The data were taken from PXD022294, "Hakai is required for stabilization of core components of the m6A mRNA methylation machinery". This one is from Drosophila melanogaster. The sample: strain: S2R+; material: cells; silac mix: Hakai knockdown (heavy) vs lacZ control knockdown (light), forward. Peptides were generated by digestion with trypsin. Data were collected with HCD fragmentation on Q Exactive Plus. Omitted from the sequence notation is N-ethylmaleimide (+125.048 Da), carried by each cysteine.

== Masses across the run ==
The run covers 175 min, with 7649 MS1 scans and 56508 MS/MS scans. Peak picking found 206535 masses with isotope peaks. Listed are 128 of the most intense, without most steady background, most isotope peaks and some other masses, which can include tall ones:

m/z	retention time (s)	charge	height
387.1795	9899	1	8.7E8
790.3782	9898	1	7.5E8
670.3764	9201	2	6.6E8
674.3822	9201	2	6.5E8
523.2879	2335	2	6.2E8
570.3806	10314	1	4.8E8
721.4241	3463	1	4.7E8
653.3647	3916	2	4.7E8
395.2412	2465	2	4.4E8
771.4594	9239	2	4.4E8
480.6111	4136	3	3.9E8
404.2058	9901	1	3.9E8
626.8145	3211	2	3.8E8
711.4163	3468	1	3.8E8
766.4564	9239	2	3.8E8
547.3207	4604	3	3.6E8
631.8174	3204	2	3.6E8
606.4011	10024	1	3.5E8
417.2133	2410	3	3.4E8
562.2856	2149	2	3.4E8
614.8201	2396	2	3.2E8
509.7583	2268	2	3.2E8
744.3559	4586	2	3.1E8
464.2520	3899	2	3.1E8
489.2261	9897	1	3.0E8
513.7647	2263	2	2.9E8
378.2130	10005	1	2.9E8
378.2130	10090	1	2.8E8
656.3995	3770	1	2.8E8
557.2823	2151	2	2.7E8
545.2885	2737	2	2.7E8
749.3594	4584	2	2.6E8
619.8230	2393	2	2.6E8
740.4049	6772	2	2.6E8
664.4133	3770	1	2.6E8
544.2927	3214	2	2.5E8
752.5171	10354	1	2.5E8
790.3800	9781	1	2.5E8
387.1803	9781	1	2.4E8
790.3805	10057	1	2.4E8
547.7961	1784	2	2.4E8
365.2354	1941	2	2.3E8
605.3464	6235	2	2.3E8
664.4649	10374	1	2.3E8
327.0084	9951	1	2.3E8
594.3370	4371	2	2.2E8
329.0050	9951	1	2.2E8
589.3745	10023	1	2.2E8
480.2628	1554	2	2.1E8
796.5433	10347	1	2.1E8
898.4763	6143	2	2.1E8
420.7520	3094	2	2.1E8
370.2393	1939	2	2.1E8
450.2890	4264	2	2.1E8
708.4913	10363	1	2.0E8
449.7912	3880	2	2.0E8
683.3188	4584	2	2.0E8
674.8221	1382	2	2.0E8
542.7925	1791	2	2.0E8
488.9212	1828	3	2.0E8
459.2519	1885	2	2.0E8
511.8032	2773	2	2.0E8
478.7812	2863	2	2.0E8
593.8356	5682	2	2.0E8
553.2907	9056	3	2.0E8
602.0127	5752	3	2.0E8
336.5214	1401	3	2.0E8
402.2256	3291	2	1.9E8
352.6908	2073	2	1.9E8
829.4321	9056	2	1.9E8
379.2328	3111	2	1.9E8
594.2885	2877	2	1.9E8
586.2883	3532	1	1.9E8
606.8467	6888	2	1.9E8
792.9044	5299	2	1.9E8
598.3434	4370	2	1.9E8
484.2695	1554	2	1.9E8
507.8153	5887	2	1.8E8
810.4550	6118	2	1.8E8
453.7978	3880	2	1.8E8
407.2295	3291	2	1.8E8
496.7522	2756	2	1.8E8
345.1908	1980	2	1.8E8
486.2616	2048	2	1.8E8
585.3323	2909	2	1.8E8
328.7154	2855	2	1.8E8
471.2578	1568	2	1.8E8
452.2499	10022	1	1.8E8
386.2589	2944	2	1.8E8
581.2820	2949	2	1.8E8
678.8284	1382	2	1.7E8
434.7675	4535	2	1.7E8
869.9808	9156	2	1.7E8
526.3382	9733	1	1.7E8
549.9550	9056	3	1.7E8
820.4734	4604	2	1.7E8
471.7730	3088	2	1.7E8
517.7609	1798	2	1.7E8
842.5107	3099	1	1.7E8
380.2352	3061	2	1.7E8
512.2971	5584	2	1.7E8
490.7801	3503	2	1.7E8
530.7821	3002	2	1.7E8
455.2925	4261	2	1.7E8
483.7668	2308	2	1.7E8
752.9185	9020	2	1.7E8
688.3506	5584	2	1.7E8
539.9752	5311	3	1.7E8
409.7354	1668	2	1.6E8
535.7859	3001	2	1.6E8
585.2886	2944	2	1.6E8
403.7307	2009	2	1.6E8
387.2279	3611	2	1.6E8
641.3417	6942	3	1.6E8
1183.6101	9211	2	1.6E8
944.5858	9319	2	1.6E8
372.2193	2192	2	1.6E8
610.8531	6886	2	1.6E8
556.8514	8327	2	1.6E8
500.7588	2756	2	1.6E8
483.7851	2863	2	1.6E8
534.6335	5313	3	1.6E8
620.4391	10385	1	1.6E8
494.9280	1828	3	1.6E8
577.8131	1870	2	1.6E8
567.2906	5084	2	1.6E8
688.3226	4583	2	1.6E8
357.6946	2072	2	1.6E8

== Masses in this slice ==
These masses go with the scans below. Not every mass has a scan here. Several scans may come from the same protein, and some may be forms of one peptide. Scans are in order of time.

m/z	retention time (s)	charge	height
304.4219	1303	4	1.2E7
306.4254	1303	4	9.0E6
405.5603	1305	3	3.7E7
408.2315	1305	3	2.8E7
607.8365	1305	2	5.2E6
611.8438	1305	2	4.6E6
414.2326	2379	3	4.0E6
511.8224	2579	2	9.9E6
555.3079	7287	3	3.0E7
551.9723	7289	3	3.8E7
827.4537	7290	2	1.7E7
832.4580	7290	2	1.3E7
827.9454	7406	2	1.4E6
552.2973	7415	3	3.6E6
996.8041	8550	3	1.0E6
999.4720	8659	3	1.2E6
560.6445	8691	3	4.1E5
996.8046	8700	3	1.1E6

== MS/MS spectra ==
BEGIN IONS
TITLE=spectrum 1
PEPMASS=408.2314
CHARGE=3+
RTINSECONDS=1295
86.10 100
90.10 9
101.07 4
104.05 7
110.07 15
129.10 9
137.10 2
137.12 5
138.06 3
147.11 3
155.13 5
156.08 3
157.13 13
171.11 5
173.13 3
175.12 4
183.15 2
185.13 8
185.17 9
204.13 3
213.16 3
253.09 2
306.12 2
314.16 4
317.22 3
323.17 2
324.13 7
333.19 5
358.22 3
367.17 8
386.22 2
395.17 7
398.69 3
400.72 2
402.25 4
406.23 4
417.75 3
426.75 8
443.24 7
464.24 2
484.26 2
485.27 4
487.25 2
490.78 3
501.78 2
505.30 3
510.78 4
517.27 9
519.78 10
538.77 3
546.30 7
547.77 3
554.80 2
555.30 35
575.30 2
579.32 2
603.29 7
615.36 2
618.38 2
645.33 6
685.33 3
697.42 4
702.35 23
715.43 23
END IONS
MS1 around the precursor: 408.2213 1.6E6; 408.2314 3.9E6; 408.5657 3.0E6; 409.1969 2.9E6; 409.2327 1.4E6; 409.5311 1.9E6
Peptide call: IAADHPLVGGHK[+8.0142]
Match confidence: 0.99
Source protein: Coronin (coro, A0A0B4KEJ7)
Fragment assignments:
155.13,y(1)
406.23,y(4)
505.30,y(5)
618.38,y(6)
715.43,y(7)
358.22,y(7)^2
426.75,y(8)^2
484.26,y(9)^2
519.78,y(10)^2
555.30,y(11)^2
185.13,b(2)
137.12,y(1)-H2O
510.78,y(10)-H2O^2
546.30,y(11)-H2O^2
157.13,a(2)
185.17,LV-CO internal
213.16,LV internal
253.09,DH internal
324.13,ADH internal
395.17,AADH internal
86.10,imm L/I
110.07,imm H

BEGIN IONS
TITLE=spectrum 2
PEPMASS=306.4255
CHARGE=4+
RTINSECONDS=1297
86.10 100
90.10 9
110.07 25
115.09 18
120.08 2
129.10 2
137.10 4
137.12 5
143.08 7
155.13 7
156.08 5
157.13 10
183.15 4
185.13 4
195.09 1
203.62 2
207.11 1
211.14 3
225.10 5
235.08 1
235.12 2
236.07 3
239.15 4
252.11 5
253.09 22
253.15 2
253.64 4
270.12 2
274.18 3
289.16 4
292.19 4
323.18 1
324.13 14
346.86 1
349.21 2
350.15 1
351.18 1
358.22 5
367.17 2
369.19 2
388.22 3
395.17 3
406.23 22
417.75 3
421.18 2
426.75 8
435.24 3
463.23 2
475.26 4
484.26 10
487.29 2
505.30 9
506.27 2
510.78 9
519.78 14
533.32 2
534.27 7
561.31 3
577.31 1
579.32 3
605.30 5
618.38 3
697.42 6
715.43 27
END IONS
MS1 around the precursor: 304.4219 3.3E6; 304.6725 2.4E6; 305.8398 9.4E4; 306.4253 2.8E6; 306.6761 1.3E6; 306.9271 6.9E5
Same neutral mass as scan 1, in a different charge state and at about the same time. Recurring here: scan 1's y(4), y(5), y(6), y(7), y(7)^2, y(8)^2, y(9)^2 and y(10)^2.
Peptide call: IAADHPLVGGHK[+8.0142]
Match confidence: 0.99
Source protein: Coronin (coro, A0A0B4KEJ7)
Fragment assignments:
155.13,y(1)
292.19,y(2)
349.21,y(3)
406.23,y(4)
203.62,y(4)^2
505.30,y(5)
253.15,y(5)^2
618.38,y(6)
715.43,y(7)
358.22,y(7)^2
239.15,y(7)^3
426.75,y(8)^2
484.26,y(9)^2
323.18,y(9)^3
519.78,y(10)^2
346.86,y(10)^3
185.13,b(2)
605.30,b(6)
137.12,y(1)-H2O
274.18,y(2)-H2O
388.22,y(4)-H2O
475.26,y(9)-H2O^2
510.78,y(10)-H2O^2
157.13,a(2)
577.31,a(6)
115.09,AA-CO internal
143.08,AA internal
183.15,PL-CO internal
195.09,GH internal
211.14,PL internal
225.10,DH-CO internal
235.12,HP internal
252.11,GGH internal
253.09,DH internal
324.13,ADH internal
350.15,DHP internal
351.18,VGGH internal
395.17,AADH internal
421.18,ADHP internal
463.23,DHPL internal
561.31,PLVGGH internal
86.10,imm L/I
110.07,imm H

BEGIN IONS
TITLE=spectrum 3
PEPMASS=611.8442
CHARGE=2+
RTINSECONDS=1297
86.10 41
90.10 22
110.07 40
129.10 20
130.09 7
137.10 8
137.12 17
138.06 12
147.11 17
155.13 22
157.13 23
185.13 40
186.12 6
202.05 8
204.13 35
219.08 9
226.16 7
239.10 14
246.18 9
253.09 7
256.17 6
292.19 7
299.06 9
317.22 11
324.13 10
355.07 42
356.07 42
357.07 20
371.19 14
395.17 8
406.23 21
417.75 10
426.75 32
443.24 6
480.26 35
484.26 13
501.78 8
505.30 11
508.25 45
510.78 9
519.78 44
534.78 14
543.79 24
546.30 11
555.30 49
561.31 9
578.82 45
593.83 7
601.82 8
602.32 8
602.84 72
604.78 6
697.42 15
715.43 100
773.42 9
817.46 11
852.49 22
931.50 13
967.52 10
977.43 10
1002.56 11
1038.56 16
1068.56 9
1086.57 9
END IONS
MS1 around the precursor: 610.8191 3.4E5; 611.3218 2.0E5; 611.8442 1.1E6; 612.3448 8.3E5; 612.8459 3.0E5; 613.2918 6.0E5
The same neutral mass as scan 2, in a different charge state and at about the same time. The peaks in common include that scan's y(1), y(2), y(4), y(5), y(7), y(8)^2, y(9)^2 and y(10)^2.
Peptide call: IAADHPLVGGHK[+8.0142]
Match confidence: 0.99
Source protein: Coronin (coro, A0A0B4KEJ7)
Fragment assignments:
155.13,y(1)
292.19,y(2)
406.23,y(4)
505.30,y(5)
715.43,y(7)
852.49,y(8)
426.75,y(8)^2
967.52,y(9)
484.26,y(9)^2
1038.56,y(10)
519.78,y(10)^2
555.30,y(11)^2
185.13,b(2)
256.17,b(3)
371.19,b(4)
508.25,b(5)
817.46,b(8)
931.50,b(10)
1068.56,b(11)
534.78,b(11)^2
137.12,y(1)-H2O
510.78,y(10)-H2O^2
546.30,y(11)-H2O^2
157.13,a(2)
480.26,a(5)
602.84,p-H2O^2
253.09,DH internal
324.13,ADH internal
395.17,AADH internal
561.31,PLVGGH internal
86.10,imm L/I
110.07,imm H

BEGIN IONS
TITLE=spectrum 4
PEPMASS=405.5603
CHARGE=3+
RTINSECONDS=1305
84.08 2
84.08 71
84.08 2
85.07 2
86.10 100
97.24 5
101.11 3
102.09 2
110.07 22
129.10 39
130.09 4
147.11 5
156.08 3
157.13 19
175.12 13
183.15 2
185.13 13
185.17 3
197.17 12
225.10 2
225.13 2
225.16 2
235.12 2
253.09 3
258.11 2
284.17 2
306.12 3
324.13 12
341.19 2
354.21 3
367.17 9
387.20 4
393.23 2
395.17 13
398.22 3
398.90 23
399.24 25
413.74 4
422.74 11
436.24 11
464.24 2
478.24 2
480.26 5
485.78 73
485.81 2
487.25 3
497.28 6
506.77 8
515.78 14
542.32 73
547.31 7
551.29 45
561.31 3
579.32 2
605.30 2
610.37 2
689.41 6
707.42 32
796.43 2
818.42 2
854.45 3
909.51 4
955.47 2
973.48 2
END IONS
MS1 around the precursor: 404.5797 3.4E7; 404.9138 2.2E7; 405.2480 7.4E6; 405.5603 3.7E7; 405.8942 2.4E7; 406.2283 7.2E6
Relative to scan 1, the neutral mass is about 8.01 Da lighter. Recurring here: scan 1's b(2). Moved by the same mass: scan 1's y(1) to 147.11, y(4) to 398.22, y(5) to 497.28, y(6) to 610.37, y(7) to 707.42.
Peptide call: IAADHPLVGGHK
Match confidence: 0.99
Source protein: Coronin (coro, A0A0B4KEJ7)
Fragment assignments:
147.11,y(1)
284.17,y(2)
341.19,y(3)
398.22,y(4)
497.28,y(5)
610.37,y(6)
707.42,y(7)
354.21,y(7)^2
422.74,y(8)^2
480.26,y(9)^2
515.78,y(10)^2
551.29,y(11)^2
185.13,b(2)
605.30,b(6)
129.10,y(1)-H2O
130.09,y(1)-NH3
506.77,y(10)-H2O^2
157.13,a(2)
258.11,AAD internal
324.13,ADH internal
395.17,AADH internal
561.31,PLVGGH internal
84.08,imm K-NH3
86.10,imm L/I
101.11,imm K
110.07,imm H

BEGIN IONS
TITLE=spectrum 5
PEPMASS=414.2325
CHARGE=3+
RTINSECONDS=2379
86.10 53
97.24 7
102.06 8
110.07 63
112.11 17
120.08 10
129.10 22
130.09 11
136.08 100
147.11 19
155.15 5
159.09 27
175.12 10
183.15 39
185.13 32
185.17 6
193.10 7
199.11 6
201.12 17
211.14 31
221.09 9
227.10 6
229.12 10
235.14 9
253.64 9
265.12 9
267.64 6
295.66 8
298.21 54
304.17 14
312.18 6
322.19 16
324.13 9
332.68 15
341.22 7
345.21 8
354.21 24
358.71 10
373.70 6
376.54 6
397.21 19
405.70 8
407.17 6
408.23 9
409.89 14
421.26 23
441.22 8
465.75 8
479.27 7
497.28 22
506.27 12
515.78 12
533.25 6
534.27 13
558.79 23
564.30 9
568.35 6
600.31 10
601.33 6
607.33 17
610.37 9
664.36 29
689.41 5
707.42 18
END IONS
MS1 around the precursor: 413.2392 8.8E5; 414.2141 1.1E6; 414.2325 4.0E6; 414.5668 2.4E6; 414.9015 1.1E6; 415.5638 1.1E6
Against scan 4, the neutral mass is about 26.02 Da heavier. Shared peaks include scan 4's y(1), y(5), y(6), y(7), y(7)^2 and y(10)^2. Shifted by that mass: scan 4's b(2) to 211.14.
Peptide call: [+26.0157]-IAADHPLVGGHK
Match confidence: 0.75
Runners-up: none of these (0.25)
Source protein: Coronin (coro, A0A0B4KEJ7), if the peptide is right
Fragment assignments:
147.11,y(1)
497.28,y(5)
610.37,y(6)
707.42,y(7)
354.21,y(7)^2
515.78,y(10)^2
211.14,b(2)
397.21,b(4)
534.27,b(5)
267.64,b(5)^2
129.10,y(1)-H2O
130.09,y(1)-NH3
112.11,a(1)
183.15,a(2)
506.27,a(5)
408.23,p-H2O^3
324.13,ADH internal
86.10,imm L/I
110.07,imm H

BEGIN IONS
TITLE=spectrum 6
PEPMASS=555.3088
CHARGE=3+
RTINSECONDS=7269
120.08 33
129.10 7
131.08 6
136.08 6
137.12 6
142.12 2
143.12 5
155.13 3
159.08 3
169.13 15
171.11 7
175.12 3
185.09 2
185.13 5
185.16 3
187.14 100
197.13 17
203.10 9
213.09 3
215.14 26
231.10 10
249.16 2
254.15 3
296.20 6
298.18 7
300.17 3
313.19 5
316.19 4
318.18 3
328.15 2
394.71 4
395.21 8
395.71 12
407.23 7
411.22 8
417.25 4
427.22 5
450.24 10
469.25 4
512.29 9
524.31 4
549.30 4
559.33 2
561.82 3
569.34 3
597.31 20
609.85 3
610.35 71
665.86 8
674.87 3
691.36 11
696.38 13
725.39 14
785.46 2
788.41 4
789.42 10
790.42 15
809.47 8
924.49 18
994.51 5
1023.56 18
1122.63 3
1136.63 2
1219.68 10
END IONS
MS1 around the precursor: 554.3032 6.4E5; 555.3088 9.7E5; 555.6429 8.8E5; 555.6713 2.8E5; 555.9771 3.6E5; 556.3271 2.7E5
Peptide call: TLTEPVVDLVFHQR[+10.0083]
Match confidence: 0.99
Source protein: Coronin (coro, A0A0B4KEJ7)
Fragment assignments:
185.13,y(1)
313.19,y(2)
450.24,y(3)
597.31,y(4)
696.38,y(5)
809.47,y(6)
924.49,y(7)
1023.56,y(8)
512.29,y(8)^2
1122.63,y(9)
561.82,y(9)^2
1219.68,y(10)
610.35,y(10)^2
674.87,y(11)^2
725.39,y(12)^2
215.14,b(2)
316.19,b(3)
665.86,y(11)-H2O^2
197.13,b(2)-H2O
298.18,b(3)-H2O
427.22,b(4)-H2O
187.14,a(2)
549.30,p-H2O^3
203.10,TE-CO internal
213.09,TE-H2O internal
231.10,TE internal
296.20,PVV internal
328.15,TEP internal
411.22,PVVD internal
524.31,PVVDL internal
120.08,imm F

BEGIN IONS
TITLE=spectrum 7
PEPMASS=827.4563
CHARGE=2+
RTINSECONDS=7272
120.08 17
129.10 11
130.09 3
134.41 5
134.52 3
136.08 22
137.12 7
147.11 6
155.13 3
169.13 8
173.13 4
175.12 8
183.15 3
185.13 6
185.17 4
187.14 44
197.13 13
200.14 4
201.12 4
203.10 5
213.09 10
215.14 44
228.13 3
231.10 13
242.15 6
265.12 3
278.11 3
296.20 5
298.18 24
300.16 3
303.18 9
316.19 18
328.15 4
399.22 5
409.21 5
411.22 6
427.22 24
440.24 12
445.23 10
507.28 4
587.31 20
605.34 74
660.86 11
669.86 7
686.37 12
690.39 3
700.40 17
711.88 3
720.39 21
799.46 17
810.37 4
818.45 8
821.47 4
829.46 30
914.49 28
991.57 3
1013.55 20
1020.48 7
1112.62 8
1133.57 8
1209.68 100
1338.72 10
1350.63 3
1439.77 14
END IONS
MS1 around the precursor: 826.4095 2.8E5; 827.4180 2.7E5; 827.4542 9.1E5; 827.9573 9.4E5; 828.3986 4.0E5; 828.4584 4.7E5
Against scan 6, the neutral mass is about 10.01 Da lighter. Recurring here: that scan's b(2) and b(3). Shifted by that mass: that scan's y(1) to 175.12, y(2) to 303.18, y(3) to 440.24, y(4) to 587.31, y(5) to 686.37.
Peptide call: TLTEPVVDLVFHQR
Match confidence: 0.99
Source protein: Coronin (coro, A0A0B4KEJ7)
Fragment assignments:
175.12,y(1)
303.18,y(2)
440.24,y(3)
587.31,y(4)
686.37,y(5)
799.46,y(6)
914.49,y(7)
1013.55,y(8)
507.28,y(8)^2
1112.62,y(9)
1209.68,y(10)
605.34,y(10)^2
1338.72,y(11)
669.86,y(11)^2
1439.77,y(12)
720.39,y(12)^2
215.14,b(2)
316.19,b(3)
445.23,b(4)
660.86,y(11)-H2O^2
197.13,b(2)-H2O
298.18,b(3)-H2O
427.22,b(4)-H2O
187.14,a(2)
818.45,p-H2O^2
203.10,TE-CO internal
213.09,TE-H2O internal
231.10,TE internal
296.20,PVV internal
328.15,TEP internal
411.22,PVVD internal
120.08,imm F

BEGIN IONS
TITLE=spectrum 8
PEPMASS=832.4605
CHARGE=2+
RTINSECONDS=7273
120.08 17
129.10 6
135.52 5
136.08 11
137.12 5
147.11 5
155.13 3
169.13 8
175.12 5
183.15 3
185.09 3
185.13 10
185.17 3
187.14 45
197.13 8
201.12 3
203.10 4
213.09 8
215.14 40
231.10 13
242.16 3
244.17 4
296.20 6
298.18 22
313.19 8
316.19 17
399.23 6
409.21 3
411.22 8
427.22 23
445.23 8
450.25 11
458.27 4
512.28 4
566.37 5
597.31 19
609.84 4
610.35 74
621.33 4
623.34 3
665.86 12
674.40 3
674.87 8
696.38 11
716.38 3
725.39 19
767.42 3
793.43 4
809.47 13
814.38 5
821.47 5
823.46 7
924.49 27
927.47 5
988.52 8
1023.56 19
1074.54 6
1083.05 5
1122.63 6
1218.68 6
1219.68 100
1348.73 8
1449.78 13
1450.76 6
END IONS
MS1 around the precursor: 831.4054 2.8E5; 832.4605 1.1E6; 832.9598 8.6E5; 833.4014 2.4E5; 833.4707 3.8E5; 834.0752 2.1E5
The same neutral mass as scan 6, at another charge and at about the same time. Recurring here: that scan's y(7), y(8), y(8)^2, y(9), y(10), y(10)^2, y(11)^2 and y(12)^2.
Peptide call: TLTEPVVDLVFHQR[+10.0083]
Match confidence: 0.99
Source protein: Coronin (coro, A0A0B4KEJ7)
Fragment assignments:
185.13,y(1)
313.19,y(2)
450.25,y(3)
597.31,y(4)
696.38,y(5)
809.47,y(6)
924.49,y(7)
1023.56,y(8)
512.28,y(8)^2
1122.63,y(9)
1219.68,y(10)
610.35,y(10)^2
1348.73,y(11)
674.87,y(11)^2
1449.78,y(12)
725.39,y(12)^2
215.14,b(2)
316.19,b(3)
445.23,b(4)
665.86,y(11)-H2O^2
197.13,b(2)-H2O
298.18,b(3)-H2O
427.22,b(4)-H2O
623.34,b(6)-H2O
187.14,a(2)
203.10,TE-CO internal
213.09,TE-H2O internal
231.10,TE internal
296.20,PVV internal
411.22,PVVD internal
120.08,imm F

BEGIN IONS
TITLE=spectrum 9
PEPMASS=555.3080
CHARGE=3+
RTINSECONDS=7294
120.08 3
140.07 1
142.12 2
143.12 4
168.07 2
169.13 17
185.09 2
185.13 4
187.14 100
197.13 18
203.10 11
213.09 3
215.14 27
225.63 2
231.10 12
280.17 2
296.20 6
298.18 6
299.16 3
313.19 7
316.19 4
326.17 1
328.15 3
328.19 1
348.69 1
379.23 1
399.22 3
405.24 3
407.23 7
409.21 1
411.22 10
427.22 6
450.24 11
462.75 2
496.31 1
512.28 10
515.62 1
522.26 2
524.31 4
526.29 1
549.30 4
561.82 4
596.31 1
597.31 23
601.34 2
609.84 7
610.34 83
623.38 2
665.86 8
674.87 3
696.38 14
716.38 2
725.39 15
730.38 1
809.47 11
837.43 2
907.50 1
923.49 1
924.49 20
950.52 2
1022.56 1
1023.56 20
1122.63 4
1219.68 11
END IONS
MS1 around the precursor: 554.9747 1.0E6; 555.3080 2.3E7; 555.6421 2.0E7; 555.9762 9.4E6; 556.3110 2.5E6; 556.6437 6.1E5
Same precursor as scan 6 and at about the same time. The peaks in common include scan 6's y(8), y(8)^2, y(9), y(9)^2, y(10), y(10)^2, y(11)^2 and y(12)^2.
Peptide call: TLTEPVVDLVFHQR[+10.0083]
Match confidence: 0.99
Source protein: Coronin (coro, A0A0B4KEJ7)
Fragment assignments:
185.13,y(1)
313.19,y(2)
450.24,y(3)
225.63,y(3)^2
597.31,y(4)
299.16,y(4)^2
696.38,y(5)
348.69,y(5)^2
809.47,y(6)
405.24,y(6)^2
924.49,y(7)
462.75,y(7)^2
1023.56,y(8)
512.28,y(8)^2
1122.63,y(9)
561.82,y(9)^2
1219.68,y(10)
610.34,y(10)^2
674.87,y(11)^2
725.39,y(12)^2
215.14,b(2)
316.19,b(3)
601.34,y(10)-H2O^2
665.86,y(11)-H2O^2
716.38,y(12)-H2O^2
197.13,b(2)-H2O
298.18,b(3)-H2O
427.22,b(4)-H2O
837.43,b(8)-H2O
950.52,b(9)-H2O
187.14,a(2)
549.30,p-H2O^3
203.10,TE-CO internal
213.09,TE-H2O internal
231.10,TE internal
296.20,PVV internal
326.17,EPV internal
328.15,TEP internal
328.19,VDL internal
411.22,PVVD internal
524.31,PVVDL internal
623.38,PVVDLV internal
120.08,imm F

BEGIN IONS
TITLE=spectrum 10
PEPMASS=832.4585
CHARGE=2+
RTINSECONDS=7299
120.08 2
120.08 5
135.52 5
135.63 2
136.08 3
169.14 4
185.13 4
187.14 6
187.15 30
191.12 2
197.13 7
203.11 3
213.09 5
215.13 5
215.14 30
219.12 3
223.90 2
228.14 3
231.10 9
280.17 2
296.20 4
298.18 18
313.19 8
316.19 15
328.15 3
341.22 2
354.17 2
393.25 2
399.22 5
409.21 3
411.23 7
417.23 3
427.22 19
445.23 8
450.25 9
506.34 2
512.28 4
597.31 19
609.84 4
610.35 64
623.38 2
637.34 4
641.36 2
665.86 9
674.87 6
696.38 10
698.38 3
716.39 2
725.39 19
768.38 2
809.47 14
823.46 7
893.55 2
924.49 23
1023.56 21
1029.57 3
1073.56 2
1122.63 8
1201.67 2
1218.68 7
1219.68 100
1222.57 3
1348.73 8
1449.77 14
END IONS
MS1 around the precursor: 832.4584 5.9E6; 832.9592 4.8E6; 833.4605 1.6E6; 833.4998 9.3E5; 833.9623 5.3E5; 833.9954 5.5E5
The same neutral mass as scan 9, in a different charge state and at about the same time. Shared peaks include scan 9's y(7), y(8), y(8)^2, y(9), y(10), y(10)^2, y(11)^2 and y(12)^2.
Peptide call: TLTEPVVDLVFHQR[+10.0083]
Match confidence: 0.99
Source protein: Coronin (coro, A0A0B4KEJ7)
Fragment assignments:
185.13,y(1)
313.19,y(2)
450.25,y(3)
597.31,y(4)
696.38,y(5)
809.47,y(6)
924.49,y(7)
1023.56,y(8)
512.28,y(8)^2
1122.63,y(9)
1219.68,y(10)
610.35,y(10)^2
1348.73,y(11)
674.87,y(11)^2
1449.77,y(12)
725.39,y(12)^2
215.14,b(2)
316.19,b(3)
445.23,b(4)
641.36,b(6)
1201.67,y(10)-H2O
665.86,y(11)-H2O^2
716.39,y(12)-H2O^2
197.13,b(2)-H2O
298.18,b(3)-H2O
427.22,b(4)-H2O
187.15,a(2)
417.23,a(4)
823.46,p-H2O^2
623.38,PVVDLV internal
120.08,imm F

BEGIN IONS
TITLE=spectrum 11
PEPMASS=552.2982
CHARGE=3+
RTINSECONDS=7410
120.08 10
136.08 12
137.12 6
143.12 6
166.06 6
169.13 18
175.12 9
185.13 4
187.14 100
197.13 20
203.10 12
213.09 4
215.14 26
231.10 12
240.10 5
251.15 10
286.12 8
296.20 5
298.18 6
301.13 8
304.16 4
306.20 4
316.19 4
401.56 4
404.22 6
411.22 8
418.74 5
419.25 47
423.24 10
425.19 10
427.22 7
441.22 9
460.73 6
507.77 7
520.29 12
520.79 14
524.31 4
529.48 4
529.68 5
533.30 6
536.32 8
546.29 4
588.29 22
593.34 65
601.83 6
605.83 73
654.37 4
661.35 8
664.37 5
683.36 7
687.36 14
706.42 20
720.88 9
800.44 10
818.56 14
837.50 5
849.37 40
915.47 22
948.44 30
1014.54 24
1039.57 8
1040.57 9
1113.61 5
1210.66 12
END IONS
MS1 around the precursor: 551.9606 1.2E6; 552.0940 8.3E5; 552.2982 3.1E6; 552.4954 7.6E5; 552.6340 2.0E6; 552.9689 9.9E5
Compared with scan 7, this peptide measures about 0.97 Da heavier. Recurring here: that scan's b(2), b(3) and y(1). Shifted by that mass: that scan's y(2) to 304.16, y(3) to 441.22, y(4) to 588.29, y(5) to 687.36, y(6) to 800.44.
Peptide call: TLTEPVVDLVFHQ[+0.9840]R
Match confidence: 0.99
Source protein: Coronin (coro, A0A0B4KEJ7)
Fragment assignments:
175.12,y(1)
304.16,y(2)
441.22,y(3)
588.29,y(4)
687.36,y(5)
800.44,y(6)
915.47,y(7)
1014.54,y(8)
507.77,y(8)^2
1113.61,y(9)
1210.66,y(10)
605.83,y(10)^2
720.88,y(12)^2
215.14,b(2)
316.19,b(3)
661.35,y(11)-H2O^2
197.13,b(2)-H2O
298.18,b(3)-H2O
427.22,b(4)-H2O
187.14,a(2)
546.29,p-H2O^3
203.10,TE-CO internal
213.09,TE-H2O internal
231.10,TE internal
296.20,PVV internal
411.22,PVVD internal
524.31,PVVDL internal
120.08,imm F

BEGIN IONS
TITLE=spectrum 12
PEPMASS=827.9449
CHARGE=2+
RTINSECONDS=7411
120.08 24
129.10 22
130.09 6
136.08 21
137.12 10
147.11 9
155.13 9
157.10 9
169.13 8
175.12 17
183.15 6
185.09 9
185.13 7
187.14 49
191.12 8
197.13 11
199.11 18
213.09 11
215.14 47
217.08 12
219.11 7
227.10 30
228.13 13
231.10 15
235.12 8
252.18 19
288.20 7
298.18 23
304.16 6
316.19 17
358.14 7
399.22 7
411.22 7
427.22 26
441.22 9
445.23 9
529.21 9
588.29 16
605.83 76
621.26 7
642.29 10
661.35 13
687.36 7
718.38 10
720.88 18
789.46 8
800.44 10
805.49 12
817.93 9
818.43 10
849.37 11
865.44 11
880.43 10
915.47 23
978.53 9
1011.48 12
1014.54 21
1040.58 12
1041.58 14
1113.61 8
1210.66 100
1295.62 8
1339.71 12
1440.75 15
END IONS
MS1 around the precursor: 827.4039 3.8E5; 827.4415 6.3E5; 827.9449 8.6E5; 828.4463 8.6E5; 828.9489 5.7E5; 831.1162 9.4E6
The same neutral mass as scan 11, at another charge and at about the same time. Shared peaks include that scan's y(5), y(6), y(7), y(8), y(9), y(10), y(10)^2 and y(12)^2.
Peptide call: TLTEPVVDLVFHQ[+0.9840]R
Match confidence: 0.99
Source protein: Coronin (coro, A0A0B4KEJ7)
Fragment assignments:
175.12,y(1)
304.16,y(2)
441.22,y(3)
588.29,y(4)
687.36,y(5)
800.44,y(6)
915.47,y(7)
1014.54,y(8)
1113.61,y(9)
1210.66,y(10)
605.83,y(10)^2
1339.71,y(11)
1440.75,y(12)
720.88,y(12)^2
215.14,b(2)
316.19,b(3)
445.23,b(4)
661.35,y(11)-H2O^2
197.13,b(2)-H2O
298.18,b(3)-H2O
427.22,b(4)-H2O
187.14,a(2)
199.11,EP-CO internal
213.09,TE-H2O internal
227.10,EP internal
231.10,TE internal
411.22,PVVD internal
120.08,imm F

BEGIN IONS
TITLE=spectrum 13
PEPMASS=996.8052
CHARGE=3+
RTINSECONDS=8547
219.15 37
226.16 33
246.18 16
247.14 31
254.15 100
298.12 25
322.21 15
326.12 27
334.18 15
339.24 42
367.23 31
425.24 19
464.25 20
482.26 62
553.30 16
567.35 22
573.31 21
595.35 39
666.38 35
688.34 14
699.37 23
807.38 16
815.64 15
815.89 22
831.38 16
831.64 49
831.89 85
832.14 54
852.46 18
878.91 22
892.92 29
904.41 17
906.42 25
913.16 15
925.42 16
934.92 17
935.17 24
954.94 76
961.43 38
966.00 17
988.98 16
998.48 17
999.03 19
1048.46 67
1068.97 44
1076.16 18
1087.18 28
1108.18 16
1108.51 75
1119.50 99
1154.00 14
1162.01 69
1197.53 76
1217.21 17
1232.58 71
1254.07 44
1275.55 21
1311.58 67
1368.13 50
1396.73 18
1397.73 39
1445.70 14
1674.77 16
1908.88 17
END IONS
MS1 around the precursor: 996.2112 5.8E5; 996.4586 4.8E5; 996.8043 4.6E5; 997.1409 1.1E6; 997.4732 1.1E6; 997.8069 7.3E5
Peptide call: GPVLDIAWCPHNDNVIASGSEDCVVK
Match confidence: 0.99
Source protein: Coronin (coro, A0A0B4KEJ7)
Fragment assignments:
246.18,y(2)
573.31,y(4)
688.34,y(5)
904.41,y(7)
961.43,y(8)
1048.46,y(9)
1119.50,y(10)
1232.58,y(11)
1445.70,y(13)
1674.77,y(15)
906.42,y(16)^2
1908.88,y(17)
954.94,y(17)^2
1068.97,y(18)^2
1162.01,y(19)^2
1197.53,y(20)^2
1254.07,y(21)^2
1311.58,y(22)^2
1368.13,y(23)^2
254.15,b(3)
367.23,b(4)
482.26,b(5)
595.35,b(6)
666.38,b(7)
852.46,b(8)
878.91,b(15)^2
464.25,b(5)-H2O
226.16,a(3)
339.24,a(4)
567.35,a(6)
298.12,CP-CO internal
326.12,CP internal
425.24,PVLD internal

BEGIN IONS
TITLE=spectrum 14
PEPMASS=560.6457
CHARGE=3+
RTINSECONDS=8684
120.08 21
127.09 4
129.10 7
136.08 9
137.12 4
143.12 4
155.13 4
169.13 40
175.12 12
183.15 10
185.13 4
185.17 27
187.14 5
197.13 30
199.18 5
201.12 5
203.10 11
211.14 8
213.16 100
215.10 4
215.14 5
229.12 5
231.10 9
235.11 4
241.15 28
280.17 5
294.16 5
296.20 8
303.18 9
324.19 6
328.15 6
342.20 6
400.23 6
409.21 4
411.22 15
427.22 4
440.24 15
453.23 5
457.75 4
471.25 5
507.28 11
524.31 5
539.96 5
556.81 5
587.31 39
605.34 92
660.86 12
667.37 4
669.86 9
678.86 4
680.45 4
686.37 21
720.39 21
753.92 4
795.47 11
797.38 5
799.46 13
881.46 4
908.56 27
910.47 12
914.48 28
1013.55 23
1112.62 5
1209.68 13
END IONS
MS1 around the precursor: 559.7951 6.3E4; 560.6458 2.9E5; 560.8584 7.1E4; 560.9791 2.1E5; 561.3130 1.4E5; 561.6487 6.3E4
Relative to scan 7, this peptide measures about 26.02 Da heavier. Recurring here: that scan's y(7), y(8), y(8)^2, y(9), y(10), y(10)^2, y(11)^2 and y(12)^2. Shifted by that mass: scan 7's b(2) to 241.15, b(3) to 342.20, b(4) to 471.25.
Peptide call: [+26.0157]-TLTEPVVDLVFHQR
Match confidence: 0.80
Runners-up: none of these (0.20)
Source protein: Coronin (coro, A0A0B4KEJ7), if the peptide is right
Fragment assignments:
175.12,y(1)
303.18,y(2)
440.24,y(3)
587.31,y(4)
294.16,y(4)^2
686.37,y(5)
799.46,y(6)
400.23,y(6)^2
914.48,y(7)
457.75,y(7)^2
1013.55,y(8)
507.28,y(8)^2
1112.62,y(9)
556.81,y(9)^2
1209.68,y(10)
605.34,y(10)^2
669.86,y(11)^2
720.39,y(12)^2
241.15,b(2)
342.20,b(3)
471.25,b(4)
667.37,b(6)
881.46,b(8)
660.86,y(11)-H2O^2
324.19,b(3)-H2O
453.23,b(4)-H2O
213.16,a(2)
169.13,PV-CO internal
187.14,LT-CO internal
197.13,PV internal
201.12,DL-CO internal
203.10,TE-CO internal
215.10,VD internal
215.14,LT internal
229.12,DL internal
231.10,TE internal
296.20,PVV internal
328.15,TEP internal
411.22,PVVD internal
427.22,TEPV internal
524.31,PVVDL internal
120.08,imm F

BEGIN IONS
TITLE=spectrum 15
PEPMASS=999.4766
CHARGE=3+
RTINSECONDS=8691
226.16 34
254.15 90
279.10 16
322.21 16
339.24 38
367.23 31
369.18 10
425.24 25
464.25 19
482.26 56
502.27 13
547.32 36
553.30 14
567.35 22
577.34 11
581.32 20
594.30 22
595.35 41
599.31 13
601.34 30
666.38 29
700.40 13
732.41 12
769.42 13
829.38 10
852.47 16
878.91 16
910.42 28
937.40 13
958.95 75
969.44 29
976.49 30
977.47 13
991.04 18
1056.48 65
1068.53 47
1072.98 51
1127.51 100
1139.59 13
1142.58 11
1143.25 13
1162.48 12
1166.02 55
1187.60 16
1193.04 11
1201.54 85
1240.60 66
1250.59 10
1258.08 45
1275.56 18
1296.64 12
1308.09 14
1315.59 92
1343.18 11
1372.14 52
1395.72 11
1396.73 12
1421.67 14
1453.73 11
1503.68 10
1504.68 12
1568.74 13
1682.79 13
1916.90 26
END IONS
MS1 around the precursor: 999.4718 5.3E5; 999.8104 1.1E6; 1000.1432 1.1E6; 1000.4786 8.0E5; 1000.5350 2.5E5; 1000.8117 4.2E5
Against scan 13, this peptide measures about 8.01 Da heavier. Shared peaks include that scan's b(3), b(4), b(5), b(6), b(7), b(8) and b(15)^2. Shifted by that mass: scan 13's y(4) to 581.32, y(8) to 969.44, y(9) to 1056.48, y(10) to 1127.51, y(11) to 1240.60.
Peptide call: GPVLDIAWCPHNDNVIASGSEDCVVK[+8.0142]
Match confidence: 0.99
Source protein: Coronin (coro, A0A0B4KEJ7)
Fragment assignments:
581.32,y(4)
969.44,y(8)
1056.48,y(9)
1127.51,y(10)
1240.60,y(11)
1568.74,y(14)
1682.79,y(15)
910.42,y(16)^2
1916.90,y(17)
958.95,y(17)^2
1072.98,y(18)^2
1166.02,y(19)^2
1201.54,y(20)^2
1258.08,y(21)^2
1315.59,y(22)^2
254.15,b(3)
367.23,b(4)
482.26,b(5)
595.35,b(6)
666.38,b(7)
852.47,b(8)
829.38,b(14)^2
878.91,b(15)^2
1193.04,y(20)-NH3^2
464.25,b(5)-H2O
577.34,b(6)-H2O
226.16,a(3)
339.24,a(4)
567.35,a(6)
425.24,PVLD internal

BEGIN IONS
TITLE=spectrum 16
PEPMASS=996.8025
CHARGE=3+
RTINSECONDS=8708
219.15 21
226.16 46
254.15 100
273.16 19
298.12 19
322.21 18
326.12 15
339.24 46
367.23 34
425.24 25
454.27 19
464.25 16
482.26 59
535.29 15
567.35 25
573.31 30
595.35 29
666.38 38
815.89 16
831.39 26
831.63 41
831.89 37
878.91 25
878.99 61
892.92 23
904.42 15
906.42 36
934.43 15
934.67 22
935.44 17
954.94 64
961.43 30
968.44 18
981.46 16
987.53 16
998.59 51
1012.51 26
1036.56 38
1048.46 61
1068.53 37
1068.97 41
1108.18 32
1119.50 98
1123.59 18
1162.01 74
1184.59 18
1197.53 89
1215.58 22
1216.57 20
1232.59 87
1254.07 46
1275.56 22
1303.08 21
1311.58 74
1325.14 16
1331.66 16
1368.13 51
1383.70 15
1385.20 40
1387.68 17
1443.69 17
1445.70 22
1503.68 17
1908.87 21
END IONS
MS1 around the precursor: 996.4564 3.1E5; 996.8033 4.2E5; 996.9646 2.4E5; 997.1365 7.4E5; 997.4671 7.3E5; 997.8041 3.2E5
The same precursor as scan 13, but 3 min later. Shared peaks include scan 13's y(17), y(17)^2, y(18)^2, y(19)^2, y(20)^2, y(21)^2, y(22)^2 and y(23)^2.
Peptide call: GPVLDIAWCPHNDNVIASGSEDCVVK
Match confidence: 0.99
Source protein: Coronin (coro, A0A0B4KEJ7)
Fragment assignments:
573.31,y(4)
904.42,y(7)
961.43,y(8)
1048.46,y(9)
1119.50,y(10)
1232.59,y(11)
1331.66,y(12)
1445.70,y(13)
906.42,y(16)^2
1908.87,y(17)
954.94,y(17)^2
1068.97,y(18)^2
1162.01,y(19)^2
1197.53,y(20)^2
1254.07,y(21)^2
1311.58,y(22)^2
1368.13,y(23)^2
254.15,b(3)
367.23,b(4)
482.26,b(5)
595.35,b(6)
666.38,b(7)
878.91,b(15)^2
1303.08,y(22)-NH3^2
464.25,b(5)-H2O
226.16,a(3)
339.24,a(4)
454.27,a(5)
567.35,a(6)
298.12,CP-CO internal
326.12,CP internal
425.24,PVLD internal

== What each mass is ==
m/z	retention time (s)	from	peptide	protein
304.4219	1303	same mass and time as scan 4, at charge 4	IAADHPLVGGHK	coro
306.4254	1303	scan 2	IAADHPLVGGHK[+8.0142]	coro
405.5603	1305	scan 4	IAADHPLVGGHK	coro
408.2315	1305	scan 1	IAADHPLVGGHK[+8.0142]	coro
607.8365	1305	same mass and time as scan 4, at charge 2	IAADHPLVGGHK	coro
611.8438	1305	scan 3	IAADHPLVGGHK[+8.0142]	coro
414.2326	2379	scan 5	[+26.0157]-IAADHPLVGGHK (uncertain)	coro, if the peptide is right
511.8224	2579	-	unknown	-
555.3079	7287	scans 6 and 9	TLTEPVVDLVFHQR[+10.0083]	coro
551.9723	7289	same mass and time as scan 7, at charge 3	TLTEPVVDLVFHQR	coro
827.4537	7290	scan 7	TLTEPVVDLVFHQR	coro
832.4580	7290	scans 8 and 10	TLTEPVVDLVFHQR[+10.0083]	coro
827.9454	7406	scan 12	TLTEPVVDLVFHQ[+0.9840]R	coro
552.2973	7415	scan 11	TLTEPVVDLVFHQ[+0.9840]R	coro
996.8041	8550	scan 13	GPVLDIAWCPHNDNVIASGSEDCVVK	coro
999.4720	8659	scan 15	GPVLDIAWCPHNDNVIASGSEDCVVK[+8.0142]	coro
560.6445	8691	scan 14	[+26.0157]-TLTEPVVDLVFHQR (uncertain)	coro, if the peptide is right
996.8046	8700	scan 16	GPVLDIAWCPHNDNVIASGSEDCVVK	coro

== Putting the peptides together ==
- Scans 1, 2, 3, 4, 6, 7, 8, 9, 10, 11, 12, 13, 15 and 16: 3 peptides of Coronin (coro, A0A0B4KEJ7). These scans cover residues 70-107 and 119-132 of its 535 residues. Scans 5 and 14 may belong here too.